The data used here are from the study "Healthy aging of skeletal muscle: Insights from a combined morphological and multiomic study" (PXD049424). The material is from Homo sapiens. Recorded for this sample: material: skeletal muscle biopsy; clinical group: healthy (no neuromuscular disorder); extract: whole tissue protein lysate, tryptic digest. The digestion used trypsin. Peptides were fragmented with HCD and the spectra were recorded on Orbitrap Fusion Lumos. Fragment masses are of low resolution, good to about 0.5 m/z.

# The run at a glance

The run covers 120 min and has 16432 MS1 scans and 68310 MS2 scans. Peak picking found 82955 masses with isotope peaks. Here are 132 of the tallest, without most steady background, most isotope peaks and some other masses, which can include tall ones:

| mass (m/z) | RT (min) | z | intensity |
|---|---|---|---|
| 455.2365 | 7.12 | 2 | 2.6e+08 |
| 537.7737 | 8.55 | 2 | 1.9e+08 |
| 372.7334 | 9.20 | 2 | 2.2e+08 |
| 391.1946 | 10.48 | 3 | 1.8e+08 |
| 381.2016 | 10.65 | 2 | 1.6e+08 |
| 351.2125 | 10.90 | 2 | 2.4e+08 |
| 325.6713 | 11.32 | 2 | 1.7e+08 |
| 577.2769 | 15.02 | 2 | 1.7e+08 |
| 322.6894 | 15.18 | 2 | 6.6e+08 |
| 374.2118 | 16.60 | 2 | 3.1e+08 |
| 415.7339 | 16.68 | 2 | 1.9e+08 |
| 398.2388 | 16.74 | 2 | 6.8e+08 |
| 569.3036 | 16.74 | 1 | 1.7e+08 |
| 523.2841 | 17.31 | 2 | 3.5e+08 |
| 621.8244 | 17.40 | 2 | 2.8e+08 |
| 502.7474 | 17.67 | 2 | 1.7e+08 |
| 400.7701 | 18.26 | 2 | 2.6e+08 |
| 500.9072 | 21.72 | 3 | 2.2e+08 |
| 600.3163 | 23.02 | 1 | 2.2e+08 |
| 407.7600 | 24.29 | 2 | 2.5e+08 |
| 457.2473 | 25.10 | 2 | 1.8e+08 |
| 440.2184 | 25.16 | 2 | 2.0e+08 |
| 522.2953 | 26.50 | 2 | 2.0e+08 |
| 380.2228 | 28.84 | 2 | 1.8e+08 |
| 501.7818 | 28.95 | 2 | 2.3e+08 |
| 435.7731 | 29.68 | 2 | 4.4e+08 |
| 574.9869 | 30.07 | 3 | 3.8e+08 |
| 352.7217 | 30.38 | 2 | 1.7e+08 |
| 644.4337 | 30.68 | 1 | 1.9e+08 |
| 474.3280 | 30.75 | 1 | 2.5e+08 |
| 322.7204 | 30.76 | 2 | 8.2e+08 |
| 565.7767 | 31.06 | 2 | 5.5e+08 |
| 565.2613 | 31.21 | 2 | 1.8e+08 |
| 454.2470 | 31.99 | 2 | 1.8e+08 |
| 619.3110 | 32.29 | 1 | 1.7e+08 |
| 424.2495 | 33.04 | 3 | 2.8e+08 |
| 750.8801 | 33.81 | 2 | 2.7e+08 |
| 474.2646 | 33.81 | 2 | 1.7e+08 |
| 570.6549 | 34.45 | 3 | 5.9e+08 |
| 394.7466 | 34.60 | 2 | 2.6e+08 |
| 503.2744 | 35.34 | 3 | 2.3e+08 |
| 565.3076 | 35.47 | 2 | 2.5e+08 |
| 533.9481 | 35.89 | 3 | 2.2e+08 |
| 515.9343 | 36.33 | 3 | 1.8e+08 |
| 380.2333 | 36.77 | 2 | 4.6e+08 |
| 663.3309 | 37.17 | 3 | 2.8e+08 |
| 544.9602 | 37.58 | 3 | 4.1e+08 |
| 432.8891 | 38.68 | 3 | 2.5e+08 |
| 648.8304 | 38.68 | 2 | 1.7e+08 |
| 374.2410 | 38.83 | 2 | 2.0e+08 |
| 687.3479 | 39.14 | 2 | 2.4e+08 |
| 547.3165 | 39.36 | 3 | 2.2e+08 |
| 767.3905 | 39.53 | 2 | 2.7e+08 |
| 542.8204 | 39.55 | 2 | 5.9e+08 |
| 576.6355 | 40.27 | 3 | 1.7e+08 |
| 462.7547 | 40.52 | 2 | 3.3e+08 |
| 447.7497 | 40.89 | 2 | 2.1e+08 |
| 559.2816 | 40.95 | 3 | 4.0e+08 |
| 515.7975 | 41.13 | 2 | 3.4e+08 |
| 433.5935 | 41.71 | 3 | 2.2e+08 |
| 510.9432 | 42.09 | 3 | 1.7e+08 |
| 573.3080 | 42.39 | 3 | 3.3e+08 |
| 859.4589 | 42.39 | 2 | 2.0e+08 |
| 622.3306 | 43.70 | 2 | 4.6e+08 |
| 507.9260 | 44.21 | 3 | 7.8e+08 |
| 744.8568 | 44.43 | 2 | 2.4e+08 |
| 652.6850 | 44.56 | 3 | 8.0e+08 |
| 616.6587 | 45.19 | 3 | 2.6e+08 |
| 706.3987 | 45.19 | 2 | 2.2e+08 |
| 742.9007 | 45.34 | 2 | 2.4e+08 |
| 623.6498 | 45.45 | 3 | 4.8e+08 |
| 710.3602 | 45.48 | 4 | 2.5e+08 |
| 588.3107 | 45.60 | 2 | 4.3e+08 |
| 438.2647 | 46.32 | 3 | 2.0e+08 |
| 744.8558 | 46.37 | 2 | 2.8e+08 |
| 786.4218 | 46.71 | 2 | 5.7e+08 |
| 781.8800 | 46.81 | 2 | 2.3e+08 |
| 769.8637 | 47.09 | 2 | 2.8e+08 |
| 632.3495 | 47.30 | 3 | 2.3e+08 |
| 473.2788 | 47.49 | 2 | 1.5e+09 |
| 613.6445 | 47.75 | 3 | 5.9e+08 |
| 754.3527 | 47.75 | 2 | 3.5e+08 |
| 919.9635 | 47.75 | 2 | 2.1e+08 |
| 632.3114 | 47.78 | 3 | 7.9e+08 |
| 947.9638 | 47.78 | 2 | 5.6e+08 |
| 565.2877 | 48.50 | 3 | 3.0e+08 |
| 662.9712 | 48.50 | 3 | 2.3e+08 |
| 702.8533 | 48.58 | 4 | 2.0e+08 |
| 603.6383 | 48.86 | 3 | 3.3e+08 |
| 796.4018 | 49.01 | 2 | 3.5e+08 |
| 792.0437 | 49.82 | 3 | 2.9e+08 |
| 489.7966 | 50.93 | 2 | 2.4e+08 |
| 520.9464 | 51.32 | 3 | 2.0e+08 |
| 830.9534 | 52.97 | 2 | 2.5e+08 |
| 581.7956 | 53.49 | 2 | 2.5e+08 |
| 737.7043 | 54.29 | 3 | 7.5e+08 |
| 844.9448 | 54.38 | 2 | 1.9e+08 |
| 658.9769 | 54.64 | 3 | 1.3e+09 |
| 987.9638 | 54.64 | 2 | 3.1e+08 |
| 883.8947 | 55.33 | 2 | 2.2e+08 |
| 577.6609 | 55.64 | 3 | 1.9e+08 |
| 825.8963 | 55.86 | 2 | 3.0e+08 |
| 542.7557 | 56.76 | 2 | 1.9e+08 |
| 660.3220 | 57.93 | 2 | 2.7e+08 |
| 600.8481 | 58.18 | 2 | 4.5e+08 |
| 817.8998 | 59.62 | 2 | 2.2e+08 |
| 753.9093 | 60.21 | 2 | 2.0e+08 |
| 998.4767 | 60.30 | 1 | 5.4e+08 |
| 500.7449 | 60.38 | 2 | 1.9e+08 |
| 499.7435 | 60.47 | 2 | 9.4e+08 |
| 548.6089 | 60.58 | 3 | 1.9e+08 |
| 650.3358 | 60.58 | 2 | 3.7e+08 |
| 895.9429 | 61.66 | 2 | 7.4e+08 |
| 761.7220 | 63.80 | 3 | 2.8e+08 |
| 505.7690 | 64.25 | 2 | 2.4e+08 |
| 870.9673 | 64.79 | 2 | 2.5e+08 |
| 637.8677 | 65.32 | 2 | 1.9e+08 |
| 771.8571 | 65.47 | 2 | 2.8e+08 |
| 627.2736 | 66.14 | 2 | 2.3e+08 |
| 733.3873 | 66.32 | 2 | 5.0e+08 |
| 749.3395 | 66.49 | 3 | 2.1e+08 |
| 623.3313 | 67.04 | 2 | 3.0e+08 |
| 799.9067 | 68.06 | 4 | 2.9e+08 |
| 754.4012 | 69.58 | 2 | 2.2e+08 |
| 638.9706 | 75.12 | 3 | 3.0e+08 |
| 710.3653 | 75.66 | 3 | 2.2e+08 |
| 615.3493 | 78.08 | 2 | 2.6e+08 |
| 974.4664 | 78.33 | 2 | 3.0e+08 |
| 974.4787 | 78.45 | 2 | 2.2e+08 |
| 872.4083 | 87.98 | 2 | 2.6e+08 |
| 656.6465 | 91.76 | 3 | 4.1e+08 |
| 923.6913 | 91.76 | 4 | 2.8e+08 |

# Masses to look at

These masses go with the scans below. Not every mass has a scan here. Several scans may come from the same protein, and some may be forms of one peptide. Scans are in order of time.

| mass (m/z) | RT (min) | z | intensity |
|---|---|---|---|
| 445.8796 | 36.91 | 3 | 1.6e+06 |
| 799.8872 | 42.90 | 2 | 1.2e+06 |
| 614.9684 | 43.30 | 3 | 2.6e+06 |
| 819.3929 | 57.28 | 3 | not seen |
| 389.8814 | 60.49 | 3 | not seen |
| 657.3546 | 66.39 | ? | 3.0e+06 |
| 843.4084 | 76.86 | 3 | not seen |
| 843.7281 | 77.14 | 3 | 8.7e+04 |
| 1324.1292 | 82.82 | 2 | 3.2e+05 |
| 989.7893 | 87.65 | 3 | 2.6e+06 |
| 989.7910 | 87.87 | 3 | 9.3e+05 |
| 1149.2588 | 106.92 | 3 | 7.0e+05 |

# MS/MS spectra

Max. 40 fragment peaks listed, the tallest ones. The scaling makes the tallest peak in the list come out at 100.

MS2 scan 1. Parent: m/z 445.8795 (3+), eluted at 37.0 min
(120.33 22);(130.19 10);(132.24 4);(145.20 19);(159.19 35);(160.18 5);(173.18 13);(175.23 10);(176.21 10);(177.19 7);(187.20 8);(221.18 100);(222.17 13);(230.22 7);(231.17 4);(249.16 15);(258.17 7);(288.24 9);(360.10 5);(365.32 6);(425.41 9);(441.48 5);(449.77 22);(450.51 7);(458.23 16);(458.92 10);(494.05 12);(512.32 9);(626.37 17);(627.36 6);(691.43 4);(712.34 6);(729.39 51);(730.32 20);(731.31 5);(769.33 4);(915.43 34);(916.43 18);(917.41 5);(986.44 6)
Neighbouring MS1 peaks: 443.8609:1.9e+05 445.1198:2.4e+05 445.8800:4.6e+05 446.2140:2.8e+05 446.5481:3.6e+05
Annotation:
- y1 +R, 175.23
- y2 +L, 288.24
- y3 +H, 425.41
- y4 +S, 512.32
- y5 +N, 626.37
- y6 +C, 729.39
- y6^2+, 365.32
- y7 +W, 915.43
- y7^2+, 458.23
- y8 +A, 986.44
- y8^2+, 494.05
- b2 +TF, 249.16
- y6-NH3, 712.34
- a2, 221.18
- W immonium, 159.19
- y5 13C, 627.36
- y6 13C, 730.32
- y7 13C, 916.43
ID: TFTAWCNSHLR [90%]
Source protein: Alpha-actinin-2 (ACTN2, P35609) (or a close relative)

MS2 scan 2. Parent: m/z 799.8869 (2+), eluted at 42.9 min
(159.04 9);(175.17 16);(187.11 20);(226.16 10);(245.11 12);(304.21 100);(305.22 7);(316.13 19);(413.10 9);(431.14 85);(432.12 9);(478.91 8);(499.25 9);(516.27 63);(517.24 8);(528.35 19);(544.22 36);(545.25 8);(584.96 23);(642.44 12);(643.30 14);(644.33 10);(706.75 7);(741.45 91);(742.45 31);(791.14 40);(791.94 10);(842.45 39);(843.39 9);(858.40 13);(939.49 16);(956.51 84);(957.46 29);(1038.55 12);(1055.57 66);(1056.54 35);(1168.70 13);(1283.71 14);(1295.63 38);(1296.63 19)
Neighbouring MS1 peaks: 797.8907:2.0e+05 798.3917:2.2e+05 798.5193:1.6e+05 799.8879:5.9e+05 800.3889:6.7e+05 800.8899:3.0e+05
Annotation:
- y1 +R, 175.17
- y2 +E, 304.21
- y4 +PD, 516.27
- y5 +K, 644.33
- y6 +P, 741.45
- y7 +T, 842.45
- y8 +N, 956.51
- y8^2+, 478.91
- y9 +V, 1055.57
- y9^2+, 528.35
- y10 +I, 1168.70
- y10^2+, 584.96
- y11 +D, 1283.71
- y11^2+, 642.44
- y12^2+ +E, 706.75
- b2 +DA, 187.11
- b3 +E, 316.13
- b4 +D, 431.14
- b5 +I, 544.22
- b6 +V, 643.30
- b8 +NT, 858.40
- b12, 1295.63
- y4-NH3, 499.25
- y8-NH3, 939.49
- y9-NH3, 1038.55
- b4-H2O, 413.10
- a2, 159.04
- precursor-H2O^2+, 791.14
- b4 13C, 432.12
- y4 13C, 517.24
- b5 13C, 545.25
- y6 13C, 742.45
- y7 13C, 843.39
- y8 13C, 957.46
- y9 13C, 1056.54
- b12 13C, 1296.63
ID: DAEDIVNTPKPDER [99%]
Source protein: Alpha-actinin-2 (ACTN2, P35609)

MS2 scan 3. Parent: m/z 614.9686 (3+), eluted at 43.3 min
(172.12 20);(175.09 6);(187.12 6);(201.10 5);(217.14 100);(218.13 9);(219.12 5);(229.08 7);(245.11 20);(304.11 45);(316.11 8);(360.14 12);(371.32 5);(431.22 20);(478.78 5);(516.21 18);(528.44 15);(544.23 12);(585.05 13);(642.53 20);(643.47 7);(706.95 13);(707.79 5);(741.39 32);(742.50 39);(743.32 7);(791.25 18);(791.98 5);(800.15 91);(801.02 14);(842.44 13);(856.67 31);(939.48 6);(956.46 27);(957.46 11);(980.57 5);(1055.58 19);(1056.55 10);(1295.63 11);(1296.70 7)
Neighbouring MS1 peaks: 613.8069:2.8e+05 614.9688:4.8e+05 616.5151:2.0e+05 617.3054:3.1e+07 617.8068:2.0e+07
Against scan 2, this peptide measures about 244.12 Da heavier. Recurring here: that scan's y7, y8, y8^2+, y9, y9^2+, y10^2+, y11^2+ and y12^2+. Moved by the same mass: that scan's b2 to 431.22 (b4 here).
Annotation:
- y1 +R, 175.09
- y2 +E, 304.11
- y4 +PD, 516.21
- y6 +PK, 741.39
- y6^2+, 371.32
- y7 +T, 842.44
- y8 +N, 956.46
- y8^2+, 478.78
- y9 +V, 1055.58
- y9^2+, 528.44
- y10^2+ +I, 585.05
- y11^2+ +D, 642.53
- y12^2+ +E, 706.95
- y13^2+ +A, 742.50
- y14^2+ +D, 800.15
- y15^2+ +L, 856.67
- b2 +ML, 245.11
- b3 +D, 360.14
- b4 +A, 431.22
- y8-NH3, 939.48
- a2, 217.14
- y8 13C, 957.46
- y9 13C, 1056.55
ID: MLDAEDIVNTPKPDER [99%]
Source protein: Alpha-actinin-2 (ACTN2, P35609)

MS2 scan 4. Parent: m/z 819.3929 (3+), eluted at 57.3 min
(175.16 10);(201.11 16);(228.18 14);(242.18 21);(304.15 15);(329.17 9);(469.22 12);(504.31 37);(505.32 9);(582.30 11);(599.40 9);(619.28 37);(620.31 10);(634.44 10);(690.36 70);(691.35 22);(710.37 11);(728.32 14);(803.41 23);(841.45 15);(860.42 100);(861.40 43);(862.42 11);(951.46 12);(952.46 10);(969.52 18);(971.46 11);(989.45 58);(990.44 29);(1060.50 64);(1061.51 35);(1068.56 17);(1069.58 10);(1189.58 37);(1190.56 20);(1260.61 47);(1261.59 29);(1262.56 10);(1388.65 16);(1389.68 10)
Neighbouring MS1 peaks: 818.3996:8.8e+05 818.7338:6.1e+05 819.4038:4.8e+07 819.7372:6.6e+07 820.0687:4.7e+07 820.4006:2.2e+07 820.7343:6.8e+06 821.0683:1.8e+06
Annotation:
- y1 +R, 175.16
- y2 +E, 304.15
- y4 +AE, 504.31
- y5 +D, 619.28
- y6 +A, 690.36
- y7 +L, 803.41
- y9 +DA, 989.45
- y10 +A, 1060.50
- y11 +E, 1189.58
- y12 +A, 1260.61
- y13 +Q, 1388.65
- b6, 728.32
- b7 +L, 841.45
- b8 +Q, 969.52
- b9 +V, 1068.56
- b11^2+ +QA, 634.44
- y9-H2O, 971.46
- b4-H2O, 469.22
- b5-H2O, 582.30
- b6-H2O, 710.37
- b8-H2O, 951.46
- y4 13C, 505.32
- y5 13C, 620.31
- y6 13C, 691.35
- y9 13C, 990.44
- y10 13C, 1061.51
- b9 13C, 1069.58
- y11 13C, 1190.56
- y12 13C, 1261.59
- y13 13C, 1389.68
ID: EKNDLQLQVQAEADALADAEER [90%]
Source protein: Myosin-4 (MYH4, Q9Y623)

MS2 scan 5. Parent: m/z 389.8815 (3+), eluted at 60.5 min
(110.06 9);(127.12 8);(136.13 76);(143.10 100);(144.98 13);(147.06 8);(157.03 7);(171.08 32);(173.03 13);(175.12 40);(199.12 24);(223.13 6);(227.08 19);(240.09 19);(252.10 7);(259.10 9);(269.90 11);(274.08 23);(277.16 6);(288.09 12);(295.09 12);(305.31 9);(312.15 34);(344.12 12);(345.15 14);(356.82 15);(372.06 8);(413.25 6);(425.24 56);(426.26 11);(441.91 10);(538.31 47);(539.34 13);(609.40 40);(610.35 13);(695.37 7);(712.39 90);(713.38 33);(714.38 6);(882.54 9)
Annotation:
- y1 +R, 175.12
- y2 +H, 312.15
- y3 +I, 425.24
- y4 +L, 538.31
- y4^2+, 269.90
- y5 +A, 609.40
- y5^2+, 305.31
- y6 +C, 712.39
- y6^2+, 356.82
- y7^2+ +L, 413.25
- y8 +G, 882.54
- y8^2+, 441.91
- b2 +DG, 173.03
- b8^2+, 372.06
- y6-NH3, 695.37
- a2, 144.98
- y2-NH3 or y8^3+, 295.09
- H immonium, 110.06
- y3 13C, 426.26
- y4 13C, 539.34
- y5 13C, 610.35
- y6 13C, 713.38
ID: DGLGLCALIHR [90%]
Source protein: Alpha-actinin-2 (ACTN2, P35609)

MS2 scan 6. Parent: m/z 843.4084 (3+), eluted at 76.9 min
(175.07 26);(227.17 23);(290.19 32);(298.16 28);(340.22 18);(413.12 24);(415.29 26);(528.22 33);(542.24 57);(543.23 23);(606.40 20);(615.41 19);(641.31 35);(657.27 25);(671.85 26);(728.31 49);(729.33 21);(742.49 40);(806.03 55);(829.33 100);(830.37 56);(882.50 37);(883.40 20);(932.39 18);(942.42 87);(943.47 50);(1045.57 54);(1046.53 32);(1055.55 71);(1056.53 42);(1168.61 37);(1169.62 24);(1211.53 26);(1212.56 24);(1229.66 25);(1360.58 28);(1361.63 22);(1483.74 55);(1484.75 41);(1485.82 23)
Annotation:
- y1 +R, 175.07
- y2 +D, 290.19
- y4 +HD, 542.24
- y5 +D, 657.27
- y6 +A, 728.31
- y7 +T, 829.33
- y7^2+, 415.29
- y8 +L, 942.42
- y9 +L, 1055.55
- y9^2+, 528.22
- y10 +L, 1168.61
- y13 +PSM, 1483.74
- y13^2+, 742.49
- y21^3+, 806.03
- b3 +LPE, 340.22
- b6 +ADD, 641.31
- b8 +IQ, 882.50
- b9 +Y, 1045.57
- b11 +PS, 1229.66
- b11^2+, 615.41
- b12 +M, 1360.58
- b11-H2O, 1211.53
- b11-H2O^2+, 606.40
- b12-H2O^2+, 671.85
- y4 13C, 543.23
- y6 13C, 729.33
- y7 13C, 830.37
- b8 13C, 883.40
- y8 13C, 943.47
- b9 13C, 1046.53
- y9 13C, 1056.53
- y10 13C, 1169.62
- b11-H2O 13C, 1212.56
- b12 13C, 1361.63
- y13 13C, 1484.75
ID: LPEADDIQYPSMLLLTADHDDR [99%]
Source protein: Prolyl endopeptidase (PREP, P48147)

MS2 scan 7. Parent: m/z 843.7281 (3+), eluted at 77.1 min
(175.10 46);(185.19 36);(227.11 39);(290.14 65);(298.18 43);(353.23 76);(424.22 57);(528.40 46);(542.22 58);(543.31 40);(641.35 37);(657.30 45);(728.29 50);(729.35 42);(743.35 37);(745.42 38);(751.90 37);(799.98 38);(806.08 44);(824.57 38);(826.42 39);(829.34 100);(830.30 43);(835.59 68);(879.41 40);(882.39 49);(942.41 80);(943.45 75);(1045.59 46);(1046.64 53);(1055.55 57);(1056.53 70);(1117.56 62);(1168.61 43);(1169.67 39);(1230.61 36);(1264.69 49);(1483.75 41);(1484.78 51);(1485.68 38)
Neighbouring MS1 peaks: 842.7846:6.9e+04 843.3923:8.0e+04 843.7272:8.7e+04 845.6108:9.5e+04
Annotation:
- y1 +R, 175.10
- y2 +D, 290.14
- y4 +HD, 542.22
- y5 +D, 657.30
- y6 +A, 728.29
- y7 +T, 829.34
- y8 +L, 942.41
- y9 +L, 1055.55
- y9^2+, 528.40
- y10 +L, 1168.61
- y13 +PSM, 1483.75
- y21^3+, 806.08
- b6, 641.35
- b11, 1230.61
- y7 13C, 830.30
- y10 13C, 1169.67
ID: LPEADDIQ(deam)YPSMLLLTADHDDR [15%] or LPEADDIQYPSMLLLTADHDDR isolated at M+1 [15%]
Source protein: Prolyl endopeptidase (PREP, P48147), if the peptide is right

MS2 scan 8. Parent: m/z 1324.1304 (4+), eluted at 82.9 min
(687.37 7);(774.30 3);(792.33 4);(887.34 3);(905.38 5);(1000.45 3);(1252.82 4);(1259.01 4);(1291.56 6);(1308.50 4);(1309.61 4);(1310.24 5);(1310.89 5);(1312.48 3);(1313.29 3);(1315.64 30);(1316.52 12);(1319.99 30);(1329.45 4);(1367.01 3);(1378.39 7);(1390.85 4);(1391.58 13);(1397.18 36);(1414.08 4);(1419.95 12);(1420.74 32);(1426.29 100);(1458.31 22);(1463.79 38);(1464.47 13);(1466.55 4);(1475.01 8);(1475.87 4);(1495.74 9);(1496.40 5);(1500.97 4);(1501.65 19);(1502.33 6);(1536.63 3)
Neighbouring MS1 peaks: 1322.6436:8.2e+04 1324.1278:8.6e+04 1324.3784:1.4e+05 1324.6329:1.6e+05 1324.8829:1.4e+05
Annotation: -
ID: no reliable match

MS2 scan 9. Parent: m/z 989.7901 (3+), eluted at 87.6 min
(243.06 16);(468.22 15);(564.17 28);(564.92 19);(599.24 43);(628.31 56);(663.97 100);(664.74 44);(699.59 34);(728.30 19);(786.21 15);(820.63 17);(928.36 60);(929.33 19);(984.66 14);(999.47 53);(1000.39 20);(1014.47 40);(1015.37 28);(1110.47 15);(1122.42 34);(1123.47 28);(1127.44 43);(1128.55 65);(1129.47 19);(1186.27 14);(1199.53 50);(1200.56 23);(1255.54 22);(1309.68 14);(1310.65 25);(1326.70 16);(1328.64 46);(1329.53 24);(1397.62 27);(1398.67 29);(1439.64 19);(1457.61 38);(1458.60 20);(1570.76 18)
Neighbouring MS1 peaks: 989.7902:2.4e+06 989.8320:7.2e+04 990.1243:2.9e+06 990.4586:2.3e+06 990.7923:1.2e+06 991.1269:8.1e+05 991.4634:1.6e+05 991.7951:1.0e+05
Annotation:
- y5, 599.24
- y6 +E, 728.30
- y8 +SL, 928.36
- y9 +A, 999.47
- y10 +E, 1128.55
- y10^2+, 564.92
- y11 +A, 1199.53
- y12 +E, 1328.64
- y13 +E, 1457.61
- y14 +L, 1570.76
- y14^2+, 786.21
- b2 +Q(deam)L, 243.06
- b11, 1310.65
- b12 +S, 1397.62
- b12^2+, 699.59
- y10-H2O, 1110.47
- y13-H2O, 1439.64
- b14^2+ or y15-H2O^2+, 820.63
- y8 13C, 929.33
- y10 13C, 1129.47
- y11 13C, 1200.56
- y12 13C, 1329.53
- b12 13C, 1398.67
- y13 13C, 1458.60
ID: Q(deam)LDHEKSELQTSLEEAEASLEHEEGK [85%]
Source protein: Myosin-4 (MYH4, Q9Y623)

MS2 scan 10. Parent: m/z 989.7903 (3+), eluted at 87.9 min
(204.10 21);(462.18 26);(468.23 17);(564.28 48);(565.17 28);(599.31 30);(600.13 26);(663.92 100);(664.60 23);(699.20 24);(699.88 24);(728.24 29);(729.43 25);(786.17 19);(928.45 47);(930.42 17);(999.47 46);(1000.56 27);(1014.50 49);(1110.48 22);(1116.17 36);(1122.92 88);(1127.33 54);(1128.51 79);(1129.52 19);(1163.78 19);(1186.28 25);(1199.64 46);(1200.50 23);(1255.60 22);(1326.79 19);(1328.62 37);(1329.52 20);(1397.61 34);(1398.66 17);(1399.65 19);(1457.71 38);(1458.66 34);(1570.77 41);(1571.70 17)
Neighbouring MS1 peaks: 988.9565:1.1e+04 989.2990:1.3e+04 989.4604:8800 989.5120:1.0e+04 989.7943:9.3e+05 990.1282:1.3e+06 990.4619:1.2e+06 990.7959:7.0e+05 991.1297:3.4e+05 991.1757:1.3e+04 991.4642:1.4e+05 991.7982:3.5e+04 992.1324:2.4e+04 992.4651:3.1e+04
The same precursor as scan 9 and at about the same time. Recurring here: scan 9's y8, y9, y10, y11, y12, y13, y14 and y14^2+.
Annotation:
- y2 +GK, 204.10
- y4 +EE, 462.18
- y5 +H, 599.31
- y6 +E, 728.24
- y8 +SL, 928.45
- y9 +A, 999.47
- y10 +E, 1128.51
- y11 +A, 1199.64
- y12 +E, 1328.62
- y13 +E, 1457.71
- y14 +L, 1570.77
- y14^2+, 786.17
- b12, 1397.61
- b12^2+, 699.20
- y10-H2O, 1110.48
- y21-H2O^2+, 1163.78
- y10 13C, 1129.52
- y11 13C, 1200.50
- y12 13C, 1329.52
- b12 13C, 1398.66
- y13 13C, 1458.66
- y14 13C, 1571.70
ID: Q(deam)LDHEKSELQTSLEEAEASLEHEEGK [60%] or QLDHEKSELQ(deam)TSLEEAEASLEHEEGK [10%] or QLDHEKSELQTSLEEAEASLEHEEGK isolated at M+1 [5%]
Source protein: Myosin-4 (MYH4, Q9Y623), if the peptide is right

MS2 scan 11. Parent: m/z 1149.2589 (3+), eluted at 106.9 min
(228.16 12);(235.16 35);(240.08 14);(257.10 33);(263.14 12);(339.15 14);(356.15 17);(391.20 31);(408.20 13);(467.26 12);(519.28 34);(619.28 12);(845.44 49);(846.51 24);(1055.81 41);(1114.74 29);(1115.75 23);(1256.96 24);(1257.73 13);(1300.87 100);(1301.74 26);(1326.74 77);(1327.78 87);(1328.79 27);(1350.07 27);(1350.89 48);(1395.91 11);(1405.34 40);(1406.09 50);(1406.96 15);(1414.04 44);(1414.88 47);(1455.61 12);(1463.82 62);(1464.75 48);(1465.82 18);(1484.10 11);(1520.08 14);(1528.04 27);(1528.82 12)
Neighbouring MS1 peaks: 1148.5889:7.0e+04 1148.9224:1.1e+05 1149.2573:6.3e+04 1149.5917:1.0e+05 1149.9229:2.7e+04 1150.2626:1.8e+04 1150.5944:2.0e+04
Annotation:
- y10, 1114.74
- y12 +PD, 1326.74
- y13 +H, 1463.82
- y24^2+, 1350.89
- y25^2+ +Q, 1414.88
- y27^2+ +QV, 1528.04
- b2 +YV, 263.14
- b3 +Q, 391.20
- b4 +Q, 519.28
- b24^2+, 1350.07
- a2, 235.16
- b7 or y7, 845.44
- b23^2+ or y23^2+, 1300.87
- y10 13C, 1115.75
- y13 13C, 1464.75
ID: YVQQVQVSCFNELEVCIHPDGVIPVLTFLR [90%]
Source protein: NADH dehydrogenase [ubiquinone] iron-sulfur protein 3, mitochondrial (NDUFS3, O75489)

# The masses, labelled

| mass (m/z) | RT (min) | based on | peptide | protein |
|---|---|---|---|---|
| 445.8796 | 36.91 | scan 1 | TFTAWCNSHLR | ACTN2 (or a close relative) |
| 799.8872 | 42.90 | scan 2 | DAEDIVNTPKPDER | ACTN2 |
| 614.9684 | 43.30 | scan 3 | MLDAEDIVNTPKPDER | ACTN2 |
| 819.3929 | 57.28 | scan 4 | EKNDLQLQVQAEADALADAEER | MYH4 |
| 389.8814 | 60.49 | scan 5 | DGLGLCALIHR | ACTN2 |
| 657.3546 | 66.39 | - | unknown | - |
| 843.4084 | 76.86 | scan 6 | LPEADDIQYPSMLLLTADHDDR | PREP |
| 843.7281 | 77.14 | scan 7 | LPEADDIQ(deam)YPSMLLLTADHDDR (only a guess) | PREP, if the peptide is right |
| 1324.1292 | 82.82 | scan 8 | unknown | - |
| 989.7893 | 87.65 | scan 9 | Q(deam)LDHEKSELQTSLEEAEASLEHEEGK | MYH4 |
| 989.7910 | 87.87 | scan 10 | Q(deam)LDHEKSELQTSLEEAEASLEHEEGK (uncertain) | MYH4, if the peptide is right |
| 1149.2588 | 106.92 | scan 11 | YVQQVQVSCFNELEVCIHPDGVIPVLTFLR | NDUFS3 |

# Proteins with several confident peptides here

- Scans 1, 2, 3 and 5: 4 peptides of Alpha-actinin-2 (ACTN2, P35609). These scans cover residues 43-53, 182-192 and 228-243 of its 894 residues. 1 of the peptides could also come from a close relative.
- Scans 4 and 9: 2 peptides of Myosin-4 (MYH4, Q9Y623). These scans cover residues 887-908 and 1536-1561 of its 1939 residues. Scan 10 may belong here too.